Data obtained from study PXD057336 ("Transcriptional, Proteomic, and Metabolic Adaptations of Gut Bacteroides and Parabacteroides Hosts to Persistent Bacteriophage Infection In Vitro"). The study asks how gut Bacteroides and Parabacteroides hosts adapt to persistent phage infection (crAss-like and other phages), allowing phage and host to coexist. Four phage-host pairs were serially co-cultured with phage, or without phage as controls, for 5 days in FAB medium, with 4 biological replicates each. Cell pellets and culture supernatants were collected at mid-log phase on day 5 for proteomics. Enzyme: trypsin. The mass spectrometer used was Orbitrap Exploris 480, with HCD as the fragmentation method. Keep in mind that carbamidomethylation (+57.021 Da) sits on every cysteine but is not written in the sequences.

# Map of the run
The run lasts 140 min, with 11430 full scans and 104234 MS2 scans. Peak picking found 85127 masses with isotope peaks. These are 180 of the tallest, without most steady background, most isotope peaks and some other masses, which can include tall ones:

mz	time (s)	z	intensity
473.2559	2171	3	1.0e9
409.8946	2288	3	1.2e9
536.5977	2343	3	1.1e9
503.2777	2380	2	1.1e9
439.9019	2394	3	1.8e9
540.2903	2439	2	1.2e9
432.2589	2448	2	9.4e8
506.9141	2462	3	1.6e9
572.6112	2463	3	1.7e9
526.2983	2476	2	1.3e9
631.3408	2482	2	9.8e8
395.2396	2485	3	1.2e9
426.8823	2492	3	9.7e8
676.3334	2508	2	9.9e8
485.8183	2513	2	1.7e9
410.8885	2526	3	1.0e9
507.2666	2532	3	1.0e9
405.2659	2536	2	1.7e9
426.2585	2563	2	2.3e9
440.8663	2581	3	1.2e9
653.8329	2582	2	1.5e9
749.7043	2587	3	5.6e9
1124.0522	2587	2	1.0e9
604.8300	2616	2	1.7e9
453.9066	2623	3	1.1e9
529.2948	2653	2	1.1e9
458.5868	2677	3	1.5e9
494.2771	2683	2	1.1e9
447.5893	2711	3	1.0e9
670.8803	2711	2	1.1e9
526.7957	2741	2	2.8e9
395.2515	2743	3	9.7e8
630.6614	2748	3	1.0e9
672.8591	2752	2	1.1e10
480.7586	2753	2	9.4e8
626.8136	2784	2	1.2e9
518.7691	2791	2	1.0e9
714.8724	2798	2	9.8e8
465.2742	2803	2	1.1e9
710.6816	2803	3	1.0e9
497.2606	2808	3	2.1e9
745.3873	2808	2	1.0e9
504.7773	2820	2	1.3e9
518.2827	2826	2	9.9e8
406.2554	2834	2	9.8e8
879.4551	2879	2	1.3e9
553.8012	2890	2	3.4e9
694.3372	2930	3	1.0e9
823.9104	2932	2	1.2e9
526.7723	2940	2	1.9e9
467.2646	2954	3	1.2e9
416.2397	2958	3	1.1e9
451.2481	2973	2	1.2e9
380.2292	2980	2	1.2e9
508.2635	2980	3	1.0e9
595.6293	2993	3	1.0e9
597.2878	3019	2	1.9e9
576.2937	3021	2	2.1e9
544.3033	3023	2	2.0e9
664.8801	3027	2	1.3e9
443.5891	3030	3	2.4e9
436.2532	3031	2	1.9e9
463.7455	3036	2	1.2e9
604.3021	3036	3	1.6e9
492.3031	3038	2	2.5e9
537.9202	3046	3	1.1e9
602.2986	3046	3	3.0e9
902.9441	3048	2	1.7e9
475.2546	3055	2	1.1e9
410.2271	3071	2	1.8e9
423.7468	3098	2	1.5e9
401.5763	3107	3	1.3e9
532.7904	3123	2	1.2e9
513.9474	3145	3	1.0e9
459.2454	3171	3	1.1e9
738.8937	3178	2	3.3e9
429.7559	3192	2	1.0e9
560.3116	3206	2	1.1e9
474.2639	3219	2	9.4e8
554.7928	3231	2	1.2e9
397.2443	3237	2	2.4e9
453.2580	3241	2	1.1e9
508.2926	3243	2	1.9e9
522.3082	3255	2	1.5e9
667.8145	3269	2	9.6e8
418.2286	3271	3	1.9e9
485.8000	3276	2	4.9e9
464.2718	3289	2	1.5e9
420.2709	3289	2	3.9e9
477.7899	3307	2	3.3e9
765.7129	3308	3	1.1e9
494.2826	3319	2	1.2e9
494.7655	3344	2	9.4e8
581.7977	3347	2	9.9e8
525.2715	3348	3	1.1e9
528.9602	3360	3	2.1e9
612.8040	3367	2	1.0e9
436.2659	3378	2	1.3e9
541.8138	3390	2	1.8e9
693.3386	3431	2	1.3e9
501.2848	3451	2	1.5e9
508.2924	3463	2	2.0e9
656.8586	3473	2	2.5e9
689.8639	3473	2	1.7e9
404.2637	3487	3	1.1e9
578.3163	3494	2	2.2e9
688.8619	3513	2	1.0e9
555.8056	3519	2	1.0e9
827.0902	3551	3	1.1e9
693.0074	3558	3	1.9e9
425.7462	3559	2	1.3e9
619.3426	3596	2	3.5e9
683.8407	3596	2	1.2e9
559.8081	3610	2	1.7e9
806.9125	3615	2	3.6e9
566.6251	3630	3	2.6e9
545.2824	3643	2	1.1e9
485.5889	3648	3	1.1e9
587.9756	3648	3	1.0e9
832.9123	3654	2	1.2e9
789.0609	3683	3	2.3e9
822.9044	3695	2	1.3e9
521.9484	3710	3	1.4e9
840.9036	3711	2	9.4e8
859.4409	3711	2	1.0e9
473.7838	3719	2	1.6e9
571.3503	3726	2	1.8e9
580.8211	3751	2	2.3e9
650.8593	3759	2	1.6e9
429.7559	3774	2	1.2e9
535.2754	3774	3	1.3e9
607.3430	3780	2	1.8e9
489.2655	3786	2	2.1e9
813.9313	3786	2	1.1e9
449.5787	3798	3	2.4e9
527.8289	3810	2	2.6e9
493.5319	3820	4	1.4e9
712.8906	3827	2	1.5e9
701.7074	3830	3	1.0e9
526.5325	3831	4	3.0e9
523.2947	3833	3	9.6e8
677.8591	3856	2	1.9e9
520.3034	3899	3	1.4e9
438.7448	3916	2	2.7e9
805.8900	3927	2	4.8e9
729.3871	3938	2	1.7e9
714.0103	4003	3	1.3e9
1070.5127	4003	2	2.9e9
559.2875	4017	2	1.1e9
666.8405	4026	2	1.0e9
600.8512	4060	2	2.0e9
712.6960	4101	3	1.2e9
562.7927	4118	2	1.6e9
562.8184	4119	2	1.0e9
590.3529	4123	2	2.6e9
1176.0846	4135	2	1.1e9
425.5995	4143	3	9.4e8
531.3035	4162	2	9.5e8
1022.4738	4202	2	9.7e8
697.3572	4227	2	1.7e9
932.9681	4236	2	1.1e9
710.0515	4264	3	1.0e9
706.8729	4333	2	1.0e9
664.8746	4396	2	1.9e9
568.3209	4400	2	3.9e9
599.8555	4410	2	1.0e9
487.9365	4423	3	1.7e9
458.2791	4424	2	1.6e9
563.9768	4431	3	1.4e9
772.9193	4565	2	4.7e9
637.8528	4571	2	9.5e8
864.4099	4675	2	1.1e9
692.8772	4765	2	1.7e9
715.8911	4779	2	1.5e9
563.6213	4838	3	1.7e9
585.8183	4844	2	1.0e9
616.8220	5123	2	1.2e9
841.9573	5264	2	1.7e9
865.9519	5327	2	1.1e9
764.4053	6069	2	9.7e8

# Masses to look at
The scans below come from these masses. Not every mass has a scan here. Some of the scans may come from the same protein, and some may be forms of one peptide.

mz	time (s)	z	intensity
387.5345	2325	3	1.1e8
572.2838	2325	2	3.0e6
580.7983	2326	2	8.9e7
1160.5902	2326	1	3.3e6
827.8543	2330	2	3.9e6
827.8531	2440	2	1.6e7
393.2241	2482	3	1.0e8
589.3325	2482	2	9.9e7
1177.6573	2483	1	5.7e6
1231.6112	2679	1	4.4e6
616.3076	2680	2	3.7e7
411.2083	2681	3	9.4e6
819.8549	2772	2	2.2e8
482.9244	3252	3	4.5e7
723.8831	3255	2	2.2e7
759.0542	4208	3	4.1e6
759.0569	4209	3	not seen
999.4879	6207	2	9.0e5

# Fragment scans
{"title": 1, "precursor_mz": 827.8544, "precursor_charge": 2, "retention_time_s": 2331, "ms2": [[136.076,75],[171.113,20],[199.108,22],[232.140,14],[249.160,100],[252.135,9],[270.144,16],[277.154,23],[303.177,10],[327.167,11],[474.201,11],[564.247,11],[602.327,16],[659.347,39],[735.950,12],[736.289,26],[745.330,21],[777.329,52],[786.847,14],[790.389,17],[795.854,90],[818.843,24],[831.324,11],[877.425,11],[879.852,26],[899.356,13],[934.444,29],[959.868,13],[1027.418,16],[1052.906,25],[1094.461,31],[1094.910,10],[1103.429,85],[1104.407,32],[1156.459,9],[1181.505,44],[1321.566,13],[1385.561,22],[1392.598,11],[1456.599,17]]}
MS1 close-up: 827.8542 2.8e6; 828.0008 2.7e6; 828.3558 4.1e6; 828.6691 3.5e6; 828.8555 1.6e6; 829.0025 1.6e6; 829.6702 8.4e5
Likeliest peptide: TPAGM(+15.99)SCGSMGPTTAGR
ID confidence: 0.99
Next best: none
Peak annotations:
171.113: a2+
199.108: b2+
232.140: y2+
252.135: b3-H2O+
270.144: b3+
303.177: y3+
327.167: b4+
474.201: b5+
602.327: y6+
659.347: y7+
745.330: y16-CH4SO++
777.329: y16++
790.389: y8+
795.854: p-CH4SO++
818.843: p-H2O++
877.425: y9+
934.444: y10+
1094.461: y11+
1181.505: y12+
1321.566: y14-CH4SO+
1385.561: y14+
1392.598: y15-CH4SO+
1456.599: y15+
Probably co-isolated: YITGECPHCHAEGAYGDQCEK, 3+, precursor 828.00. Ions: b2+ 277.154, y4+ 564.247, y6+ 736.289, y7+ 899.356, y9+ 1027.418, y10+ 1156.459

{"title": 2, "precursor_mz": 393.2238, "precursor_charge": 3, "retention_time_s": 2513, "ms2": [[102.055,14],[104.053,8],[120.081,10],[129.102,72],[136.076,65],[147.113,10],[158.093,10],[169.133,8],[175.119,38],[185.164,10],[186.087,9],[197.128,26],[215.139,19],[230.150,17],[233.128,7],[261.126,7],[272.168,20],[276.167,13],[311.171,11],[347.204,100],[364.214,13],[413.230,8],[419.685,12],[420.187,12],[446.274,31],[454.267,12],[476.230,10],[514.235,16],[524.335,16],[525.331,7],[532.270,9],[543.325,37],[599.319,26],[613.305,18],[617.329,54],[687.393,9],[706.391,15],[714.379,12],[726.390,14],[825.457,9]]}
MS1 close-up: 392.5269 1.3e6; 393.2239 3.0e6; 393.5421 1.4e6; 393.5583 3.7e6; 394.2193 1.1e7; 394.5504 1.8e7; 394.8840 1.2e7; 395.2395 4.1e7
Likeliest peptide: ELTKYPVATR
ID confidence: 0.99
Next best: none
Peak annotations:
102.055: a1+
136.076: imm. Y
158.093: y1-NH3+
169.133: int PV-CO
175.119: y1+
197.128: int PV
215.139: a2+
230.150: int TK
272.168: y5++
276.167: y2+
347.204: y3+
446.274: y4+
454.267: b4-H2O+
543.325: y5+
617.329: b5-H2O+
706.391: y6+
714.379: b6-H2O+
Probably co-isolated: ANAVVLVSHDR, 3+, precursor 394.22. Ions: b2+ 186.087, y4+ 514.235, y5+ 613.305, y6+ 726.390, y7+ 825.457

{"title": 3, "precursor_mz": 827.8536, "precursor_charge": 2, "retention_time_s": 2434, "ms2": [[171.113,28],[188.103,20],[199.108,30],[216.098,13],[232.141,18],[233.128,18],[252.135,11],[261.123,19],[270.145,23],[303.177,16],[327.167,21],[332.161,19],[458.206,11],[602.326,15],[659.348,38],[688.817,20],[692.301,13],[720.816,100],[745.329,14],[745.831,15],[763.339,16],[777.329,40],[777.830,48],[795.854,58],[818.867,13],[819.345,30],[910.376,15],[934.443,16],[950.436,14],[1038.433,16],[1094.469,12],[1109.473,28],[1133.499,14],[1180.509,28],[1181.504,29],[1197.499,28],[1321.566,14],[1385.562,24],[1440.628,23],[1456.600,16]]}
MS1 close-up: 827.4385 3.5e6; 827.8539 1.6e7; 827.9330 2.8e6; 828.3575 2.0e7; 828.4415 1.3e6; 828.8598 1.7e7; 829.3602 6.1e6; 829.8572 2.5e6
Same precursor as scan 1, but 2 min later. A modification may sit on another residue here, which would move the fragments between the two sites. Recurring here: scan 1's b4+, y2+, y3+, y6+, y7+, y14+, y15+ and y16++.
Likeliest peptide: TPAGMSCGSM(+15.99)GPTTAGR
ID confidence: 0.50
Next best: TPAGM(+15.99)SCGSMGPTTAGR 0.45
The site of the modification is ambiguous.
Peak annotations (first sequence):
171.113: a2+
199.108: b2+
232.141: y2+
252.135: b3-H2O+
270.145: b3+
303.177: y3+
327.167: b4+
458.206: b5+
602.326: y6+
659.348: y7+
745.329: y16-CH4SO++
745.831: y16-CH4SO++ isotope
777.329: y16++
777.830: y16++ isotope
795.854: p-CH4SO++
819.345: p-NH3++
950.436: y10+
1133.499: y12-CH4SO+
1197.499: y12+
1321.566: y14-CH4SO+
1385.562: y14+
1456.600: y15+

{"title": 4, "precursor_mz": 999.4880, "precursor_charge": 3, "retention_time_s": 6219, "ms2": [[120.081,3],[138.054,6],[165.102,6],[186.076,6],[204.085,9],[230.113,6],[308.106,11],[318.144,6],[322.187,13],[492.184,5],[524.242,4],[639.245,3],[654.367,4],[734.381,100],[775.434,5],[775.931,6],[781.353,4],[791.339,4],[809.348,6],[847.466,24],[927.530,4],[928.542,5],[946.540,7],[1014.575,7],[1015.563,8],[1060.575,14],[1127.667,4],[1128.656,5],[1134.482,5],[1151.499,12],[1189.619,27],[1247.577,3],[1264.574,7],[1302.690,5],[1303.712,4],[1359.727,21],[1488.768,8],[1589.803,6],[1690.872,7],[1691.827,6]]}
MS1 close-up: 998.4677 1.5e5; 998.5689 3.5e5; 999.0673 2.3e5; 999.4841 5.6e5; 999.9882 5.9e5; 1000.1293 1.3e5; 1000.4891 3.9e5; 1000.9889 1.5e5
Likeliest peptide: not identified
Several fragments fit a peptide of similar m/z: FCTTEGIENVIPLSDFR, 2+, precursor 999.49. Ions: b2+ 308.106, y2+ 322.187, b5+ 639.245, y6+ 734.381, b7+ 809.348, y7+ 847.466, y8+ 946.540, y9+ 1060.575, b10+ 1151.499, y10+ 1189.619, y12+ 1359.727, y13+ 1488.768, y15+ 1690.872

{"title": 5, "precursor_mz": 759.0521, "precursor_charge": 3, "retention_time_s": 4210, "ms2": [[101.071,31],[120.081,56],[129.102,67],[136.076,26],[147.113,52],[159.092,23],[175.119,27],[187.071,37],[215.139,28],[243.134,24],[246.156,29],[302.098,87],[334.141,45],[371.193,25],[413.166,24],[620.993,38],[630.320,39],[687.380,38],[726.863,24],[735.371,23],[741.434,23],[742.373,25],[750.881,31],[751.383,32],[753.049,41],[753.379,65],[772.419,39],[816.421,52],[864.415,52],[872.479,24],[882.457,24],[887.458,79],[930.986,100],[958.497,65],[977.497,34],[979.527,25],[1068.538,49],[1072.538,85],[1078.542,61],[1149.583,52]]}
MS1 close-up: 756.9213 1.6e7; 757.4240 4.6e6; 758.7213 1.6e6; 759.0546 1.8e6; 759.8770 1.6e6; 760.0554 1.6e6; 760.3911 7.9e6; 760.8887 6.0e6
Likeliest peptide: GEDLPQYIKDHPIYYAGPAK
ID confidence: 0.90
Next best: none
Peak annotations:
101.071: imm. Q
129.102: y1-H2O+
136.076: imm. Y
147.113: y1+
187.071: b2+
302.098: b3+
753.049: p-H2O+++
753.379: p-NH3+++
930.986: y16++
979.527: y9+
Probably co-isolated: GEFLNAAEGNEVLR, 2+, precursor 759.88. Ions: y1+ 175.119, b3+ 334.141, y6+ 687.380, y7+ 816.421, y8+ 887.458, y9+ 958.497, y10+ 1072.538

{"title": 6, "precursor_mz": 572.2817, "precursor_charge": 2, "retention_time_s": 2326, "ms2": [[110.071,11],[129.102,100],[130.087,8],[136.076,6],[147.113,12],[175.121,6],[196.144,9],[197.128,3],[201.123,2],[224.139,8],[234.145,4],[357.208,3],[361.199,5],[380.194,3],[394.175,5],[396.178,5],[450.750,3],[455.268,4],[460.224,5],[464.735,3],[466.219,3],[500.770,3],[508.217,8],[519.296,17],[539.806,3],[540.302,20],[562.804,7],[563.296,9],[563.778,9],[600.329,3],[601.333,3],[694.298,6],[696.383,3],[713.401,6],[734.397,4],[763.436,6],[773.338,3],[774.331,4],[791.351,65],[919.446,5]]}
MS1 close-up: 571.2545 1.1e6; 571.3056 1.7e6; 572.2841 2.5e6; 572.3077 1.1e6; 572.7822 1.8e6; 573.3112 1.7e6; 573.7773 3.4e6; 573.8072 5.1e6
Likeliest peptide: (-17.03)-QLKPWNCSK
ID confidence: 0.90
Next best: none
Peak annotations:
129.102: y1-H2O+
130.087: y1-NH3+
147.113: y1+
197.128: a2+
234.145: y2+
394.175: y3+
396.178: y6++
460.224: y7++
508.217: y4+
694.298: y5+
773.338: y6-H2O+
774.331: y6-NH3+
791.351: y6+
919.446: y7+

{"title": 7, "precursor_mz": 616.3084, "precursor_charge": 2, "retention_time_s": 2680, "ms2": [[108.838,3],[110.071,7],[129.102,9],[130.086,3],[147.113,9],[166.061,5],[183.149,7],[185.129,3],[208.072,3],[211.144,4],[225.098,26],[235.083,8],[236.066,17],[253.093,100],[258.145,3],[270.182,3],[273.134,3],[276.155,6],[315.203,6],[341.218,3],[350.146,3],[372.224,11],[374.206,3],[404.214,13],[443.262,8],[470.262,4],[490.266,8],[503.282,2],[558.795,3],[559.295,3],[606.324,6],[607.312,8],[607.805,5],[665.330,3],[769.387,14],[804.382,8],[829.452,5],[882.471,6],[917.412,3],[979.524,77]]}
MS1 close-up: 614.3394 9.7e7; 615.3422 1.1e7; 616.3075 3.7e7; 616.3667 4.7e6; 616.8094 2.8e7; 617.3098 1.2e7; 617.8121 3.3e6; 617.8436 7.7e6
Likeliest peptide: DHPIYYAGPAK
ID confidence: 0.99
Next best: none
Peak annotations:
110.071: imm. H
129.102: y1-H2O+
130.086: y1-NH3+
147.113: y1+
183.149: int PI-CO
211.144: int PI
225.098: a2+
235.083: b2-H2O+
253.093: b2+
315.203: y3+
350.146: b3+
372.224: y4+
374.206: int PIY
443.262: y5+
490.266: y9++
558.795: y10++
559.295: y10++ isotope
606.324: y6+
665.330: int PIYYAG
769.387: y7+
882.471: y8+
917.412: b8+
979.524: y9+

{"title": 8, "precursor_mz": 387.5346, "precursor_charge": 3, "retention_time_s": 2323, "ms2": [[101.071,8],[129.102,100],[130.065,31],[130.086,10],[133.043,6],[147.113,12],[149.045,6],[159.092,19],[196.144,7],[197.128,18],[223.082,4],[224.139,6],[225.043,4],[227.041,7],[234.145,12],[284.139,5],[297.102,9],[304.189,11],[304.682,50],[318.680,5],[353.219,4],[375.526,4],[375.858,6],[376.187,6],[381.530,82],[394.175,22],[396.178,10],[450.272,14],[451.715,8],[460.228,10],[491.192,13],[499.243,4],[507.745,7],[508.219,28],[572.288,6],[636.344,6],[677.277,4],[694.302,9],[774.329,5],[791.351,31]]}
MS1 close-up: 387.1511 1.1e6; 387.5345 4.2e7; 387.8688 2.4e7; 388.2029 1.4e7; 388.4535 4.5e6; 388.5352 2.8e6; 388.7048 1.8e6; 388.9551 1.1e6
Relative to scan 6, this peptide measures about 17.03 Da heavier. Shared peaks include scan 6's y1+, y2+, y3+, y4+, y5+, y6+, y6++ and y7++.
Likeliest peptide: QLKPWNCSK
ID confidence: 0.99
Next best: none
Peak annotations:
101.071: a1+
129.102: y1-H2O+
130.086: y1-NH3+
133.043: imm. C(cam)
147.113: y1+
159.092: imm. W
224.139: b2-H2O+
234.145: y2+
284.139: int PW
318.680: b5-NH3++
353.219: b3-NH3+
381.530: p-H2O+++
394.175: y3+
396.178: y6++
450.272: b4-NH3+
451.715: y7-NH3++
460.228: y7++
491.192: y4-NH3+
507.745: b8++
508.219: y4+
636.344: b5-NH3+
677.277: y5-NH3+
694.302: y5+
774.329: y6-NH3+
791.351: y6+

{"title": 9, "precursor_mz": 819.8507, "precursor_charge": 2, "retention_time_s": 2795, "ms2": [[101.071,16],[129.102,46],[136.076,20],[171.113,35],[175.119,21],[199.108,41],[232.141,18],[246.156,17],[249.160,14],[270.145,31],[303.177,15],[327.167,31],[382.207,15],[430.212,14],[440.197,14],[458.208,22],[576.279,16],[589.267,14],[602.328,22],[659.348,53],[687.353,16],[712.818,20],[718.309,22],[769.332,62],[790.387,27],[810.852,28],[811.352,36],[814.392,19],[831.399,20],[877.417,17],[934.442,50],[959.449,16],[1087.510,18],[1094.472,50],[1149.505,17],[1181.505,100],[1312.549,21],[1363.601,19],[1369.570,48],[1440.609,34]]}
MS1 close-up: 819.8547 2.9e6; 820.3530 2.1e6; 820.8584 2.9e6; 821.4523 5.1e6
Compared with scan 1, the neutral mass is about 16.01 Da lighter. Shared peaks include scan 1's y3+, y6+, y7+, y8+, y9+, y10+, y11+ and y12+. Shifted by that mass, divided by the ion's charge: scan 1's y14+ to 1369.570, y15+ to 1440.609, y16++ to 769.332.
Likeliest peptide: TPAGMSCGSMGPTTAGR
ID confidence: 0.90
Next best: none
Peak annotations:
171.113: a2+
175.119: y1+
199.108: b2+
232.141: y2+
270.145: b3+
303.177: y3+
327.167: b4+
430.212: y9-H2O++
440.197: b5-H2O+
458.208: b5+
602.328: y6+
659.348: y7+
769.332: y16++
790.387: y8+
810.852: p-H2O++
811.352: p-H2O++ isotope
877.417: y9+
934.442: y10+
1094.472: y11+
1181.505: y12+
1312.549: y13+
1369.570: y14+
1440.609: y15+

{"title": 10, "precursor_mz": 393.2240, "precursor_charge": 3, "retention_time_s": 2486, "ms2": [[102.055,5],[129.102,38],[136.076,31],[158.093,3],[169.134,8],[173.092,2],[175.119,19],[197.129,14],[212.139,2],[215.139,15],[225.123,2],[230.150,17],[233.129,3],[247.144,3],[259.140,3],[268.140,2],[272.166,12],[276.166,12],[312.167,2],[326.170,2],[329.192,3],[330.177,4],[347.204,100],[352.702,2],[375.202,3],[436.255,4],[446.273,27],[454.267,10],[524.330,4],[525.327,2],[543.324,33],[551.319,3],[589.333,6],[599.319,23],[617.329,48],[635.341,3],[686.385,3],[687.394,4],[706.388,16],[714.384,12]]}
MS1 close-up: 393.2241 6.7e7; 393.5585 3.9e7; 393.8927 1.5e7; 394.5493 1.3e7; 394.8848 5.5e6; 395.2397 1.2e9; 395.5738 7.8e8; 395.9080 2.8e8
The same precursor as scan 2 and at about the same time. The peaks in common include scan 2's y1+, y2+, y3+, y4+, y5+, y5++ and y6+.
Likeliest peptide: ELTKYPVATR
ID confidence: 0.99
Next best: none
Peak annotations:
102.055: a1+
136.076: imm. Y
158.093: y1-NH3+
169.134: int PV-CO
173.092: int AT
175.119: y1+
197.129: int PV
212.139: int TK-H2O
215.139: a2+
225.123: b2-H2O+
230.150: int TK
259.140: y2-NH3+
272.166: y5++
276.166: y2+
326.170: b3-H2O+
329.192: y3-H2O+
330.177: y3-NH3+
347.204: y3+
446.273: y4+
454.267: b4-H2O+
543.324: y5+
589.333: p++
617.329: b5-H2O+
635.341: b5+
706.388: y6+
714.384: b6-H2O+

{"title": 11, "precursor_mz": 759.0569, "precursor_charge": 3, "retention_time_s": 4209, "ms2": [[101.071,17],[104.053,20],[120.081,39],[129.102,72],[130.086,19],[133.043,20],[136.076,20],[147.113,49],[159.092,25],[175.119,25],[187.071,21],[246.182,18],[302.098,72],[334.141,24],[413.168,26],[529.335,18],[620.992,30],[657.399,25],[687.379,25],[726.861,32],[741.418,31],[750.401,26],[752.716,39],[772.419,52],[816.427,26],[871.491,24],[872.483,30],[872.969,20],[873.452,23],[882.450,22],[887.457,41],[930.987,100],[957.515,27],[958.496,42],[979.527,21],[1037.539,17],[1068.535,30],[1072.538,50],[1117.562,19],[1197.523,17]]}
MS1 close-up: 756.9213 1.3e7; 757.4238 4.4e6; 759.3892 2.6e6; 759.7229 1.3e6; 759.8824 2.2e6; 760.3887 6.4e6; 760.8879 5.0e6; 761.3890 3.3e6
The same precursor as scan 5 and at about the same time. The peaks in common include that scan's b2+, b3+, y1+, y9+ and y16++.
Likeliest peptide: GEDLPQYIKDHPIYYAGPAK
ID confidence: 0.90
Next best: none
Peak annotations:
101.071: imm. Q
129.102: y1-H2O+
130.086: y1-NH3+
136.076: imm. Y
147.113: y1+
187.071: b2+
302.098: b3+
873.452: y15-H2O++
882.450: y15++
930.987: y16++
979.527: y9+
Probably co-isolated: GEFLNAAEGNEVLR, 2+, precursor 759.88. Ions: y1+ 175.119, b3+ 334.141, y6+ 687.379, y7+ 816.427, y8+ 887.457, y9+ 958.496, y10+ 1072.538

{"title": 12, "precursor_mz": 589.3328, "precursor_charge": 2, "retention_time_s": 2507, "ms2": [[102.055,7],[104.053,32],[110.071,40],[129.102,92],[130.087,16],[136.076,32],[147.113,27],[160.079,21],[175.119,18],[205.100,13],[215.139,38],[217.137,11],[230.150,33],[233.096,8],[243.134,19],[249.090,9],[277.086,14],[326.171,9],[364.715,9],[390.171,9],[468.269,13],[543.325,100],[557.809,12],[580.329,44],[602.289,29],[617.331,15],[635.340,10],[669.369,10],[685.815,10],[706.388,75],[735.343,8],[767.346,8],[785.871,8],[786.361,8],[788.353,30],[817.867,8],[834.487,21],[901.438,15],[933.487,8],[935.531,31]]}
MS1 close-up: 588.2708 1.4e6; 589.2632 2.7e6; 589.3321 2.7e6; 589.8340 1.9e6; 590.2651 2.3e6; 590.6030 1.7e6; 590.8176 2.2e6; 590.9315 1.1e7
Same neutral mass as scan 10, at another charge and at about the same time. Recurring here: scan 10's b5+, y1+, y5+ and y6+.
Likeliest peptide: ELTKYPVATR
ID confidence: 0.99
Next best: none
Peak annotations:
102.055: a1+
136.076: imm. Y
175.119: y1+
215.139: a2+
230.150: int TK
243.134: b2+
326.171: b3-H2O+
468.269: y8++
543.325: y5+
580.329: p-H2O++
617.331: b5-H2O+
635.340: b5+
706.388: y6+
834.487: y7+
935.531: y8+

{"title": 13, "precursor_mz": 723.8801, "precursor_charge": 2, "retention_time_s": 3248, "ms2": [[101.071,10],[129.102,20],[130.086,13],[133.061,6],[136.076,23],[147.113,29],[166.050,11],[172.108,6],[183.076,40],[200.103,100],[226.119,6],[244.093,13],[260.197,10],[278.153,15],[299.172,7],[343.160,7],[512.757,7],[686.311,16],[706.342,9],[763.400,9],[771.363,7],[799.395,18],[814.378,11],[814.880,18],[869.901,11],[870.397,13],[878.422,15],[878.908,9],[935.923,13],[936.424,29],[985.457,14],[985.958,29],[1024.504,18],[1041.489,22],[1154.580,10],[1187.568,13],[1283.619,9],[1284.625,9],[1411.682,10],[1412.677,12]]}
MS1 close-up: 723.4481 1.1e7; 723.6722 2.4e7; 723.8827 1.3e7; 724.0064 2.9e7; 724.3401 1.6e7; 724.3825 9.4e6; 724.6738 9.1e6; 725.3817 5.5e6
Likeliest peptide: LDRGEDLPQYIK
ID confidence: 0.90
Next best: none
Peak annotations:
101.071: imm. Q
129.102: y1-H2O+
130.086: y1-NH3+
136.076: imm. Y
147.113: y1+
260.197: y2+
512.757: b9++
686.311: b6+
799.395: b7+
1024.504: b9+
1187.568: b10+
1283.619: b11-NH3+
1284.625: b11-NH3+ isotope
Probably co-isolated: AQVDQSEGAEIYDKEEVMK, 3+, precursor 723.67. Ions: b2+ 200.103, y2+ 278.153, b3+ 299.172, y6+ 763.400, y7+ 878.422, y8+ 1041.489, y9+ 1154.580, y12+ 1411.682

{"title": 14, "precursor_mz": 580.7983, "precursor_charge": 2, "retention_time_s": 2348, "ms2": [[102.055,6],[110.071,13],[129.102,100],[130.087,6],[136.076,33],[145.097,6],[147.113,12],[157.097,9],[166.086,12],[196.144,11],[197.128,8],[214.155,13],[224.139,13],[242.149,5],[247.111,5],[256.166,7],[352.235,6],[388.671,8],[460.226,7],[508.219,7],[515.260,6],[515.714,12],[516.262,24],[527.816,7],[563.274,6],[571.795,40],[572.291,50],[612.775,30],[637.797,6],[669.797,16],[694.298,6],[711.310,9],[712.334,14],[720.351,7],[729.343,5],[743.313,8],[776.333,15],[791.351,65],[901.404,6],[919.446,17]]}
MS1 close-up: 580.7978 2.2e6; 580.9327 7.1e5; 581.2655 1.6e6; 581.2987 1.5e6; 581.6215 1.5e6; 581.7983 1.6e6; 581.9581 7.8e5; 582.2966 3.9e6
Same neutral mass as scan 8, at another charge and at about the same time. The peaks in common include that scan's y1+, y4+, y5+, y6+ and y7++.
Likeliest peptide: QLKPWNCSK
ID confidence: 0.99
Next best: none
Peak annotations:
129.102: y1-H2O+
130.087: y1-NH3+
147.113: y1+
214.155: a2+
224.139: b2-H2O+
242.149: b2+
352.235: b3-H2O+
460.226: y7++
508.219: y4+
571.795: p-H2O++
694.298: y5+
791.351: y6+
919.446: y7+

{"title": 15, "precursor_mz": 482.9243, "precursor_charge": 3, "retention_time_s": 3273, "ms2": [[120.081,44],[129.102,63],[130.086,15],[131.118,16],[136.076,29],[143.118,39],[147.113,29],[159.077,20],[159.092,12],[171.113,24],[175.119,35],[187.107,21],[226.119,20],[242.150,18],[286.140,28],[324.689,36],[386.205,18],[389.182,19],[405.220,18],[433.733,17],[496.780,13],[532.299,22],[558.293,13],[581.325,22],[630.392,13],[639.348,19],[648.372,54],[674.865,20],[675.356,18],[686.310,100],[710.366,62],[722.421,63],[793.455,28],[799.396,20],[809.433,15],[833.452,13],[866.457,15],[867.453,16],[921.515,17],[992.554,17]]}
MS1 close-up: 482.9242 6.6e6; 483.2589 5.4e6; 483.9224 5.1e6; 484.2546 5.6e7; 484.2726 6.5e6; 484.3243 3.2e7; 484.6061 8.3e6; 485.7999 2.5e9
The same neutral mass as scan 13, in a different charge state and at about the same time. Recurring here: that scan's b6+, b7+ and y1+.
Likeliest peptide: LDRGEDLPQYIK
ID confidence: 0.90
Next best: none
Peak annotations:
129.102: y1-H2O+
130.086: y1-NH3+
136.076: imm. Y
147.113: y1+
324.689: y5++
389.182: int PQY
648.372: y5+
686.310: b6+
799.396: b7+

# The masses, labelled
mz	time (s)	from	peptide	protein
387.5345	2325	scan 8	QLKPWNCSK	Fumarate hydratase class I (A0AAQ0LSI1)
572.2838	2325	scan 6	(-17.03)-QLKPWNCSK	Fumarate hydratase class I (A0AAQ0LSI1)
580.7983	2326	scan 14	QLKPWNCSK	Fumarate hydratase class I (A0AAQ0LSI1)
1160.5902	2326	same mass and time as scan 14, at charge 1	QLKPWNCSK	Fumarate hydratase class I (A0AAQ0LSI1)
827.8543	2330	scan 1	TPAGM(+15.99)SCGSMGPTTAGR	Fumarate hydratase class I (A0AAQ0LSI1)
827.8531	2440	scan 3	TPAGMSCGSM(+15.99)GPTTAGR (site uncertain)	Fumarate hydratase class I (A0AAQ0LSI1)
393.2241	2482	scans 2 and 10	ELTKYPVATR	Fumarate hydratase class I (A0AAQ0LSI1)
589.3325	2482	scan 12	ELTKYPVATR	Fumarate hydratase class I (A0AAQ0LSI1)
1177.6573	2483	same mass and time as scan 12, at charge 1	ELTKYPVATR	Fumarate hydratase class I (A0AAQ0LSI1)
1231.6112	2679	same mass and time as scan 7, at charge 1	DHPIYYAGPAK	Fumarate hydratase class I (A0AAQ0LSI1)
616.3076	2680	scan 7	DHPIYYAGPAK	Fumarate hydratase class I (A0AAQ0LSI1)
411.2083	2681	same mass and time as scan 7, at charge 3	DHPIYYAGPAK	Fumarate hydratase class I (A0AAQ0LSI1)
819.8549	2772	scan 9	TPAGMSCGSMGPTTAGR	Fumarate hydratase class I (A0AAQ0LSI1)
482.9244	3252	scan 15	LDRGEDLPQYIK	Fumarate hydratase class I (A0AAQ0LSI1)
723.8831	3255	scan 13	LDRGEDLPQYIK	Fumarate hydratase class I (A0AAQ0LSI1)
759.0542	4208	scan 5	GEDLPQYIKDHPIYYAGPAK	Fumarate hydratase class I (A0AAQ0LSI1)
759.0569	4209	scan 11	GEDLPQYIKDHPIYYAGPAK	Fumarate hydratase class I (A0AAQ0LSI1)
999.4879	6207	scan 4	unlabelled	-

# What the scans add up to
- Scans 1, 2, 3, 5, 6, 7, 8, 9, 10, 11, 12, 13, 14 and 15: 6 peptides of Fumarate hydratase class I (DWX27_11400, A0AAQ0LSI1, Bacteroides intestinalis). These scans cover residues 374-383, 405-444 and 538-546 of its 546 residues.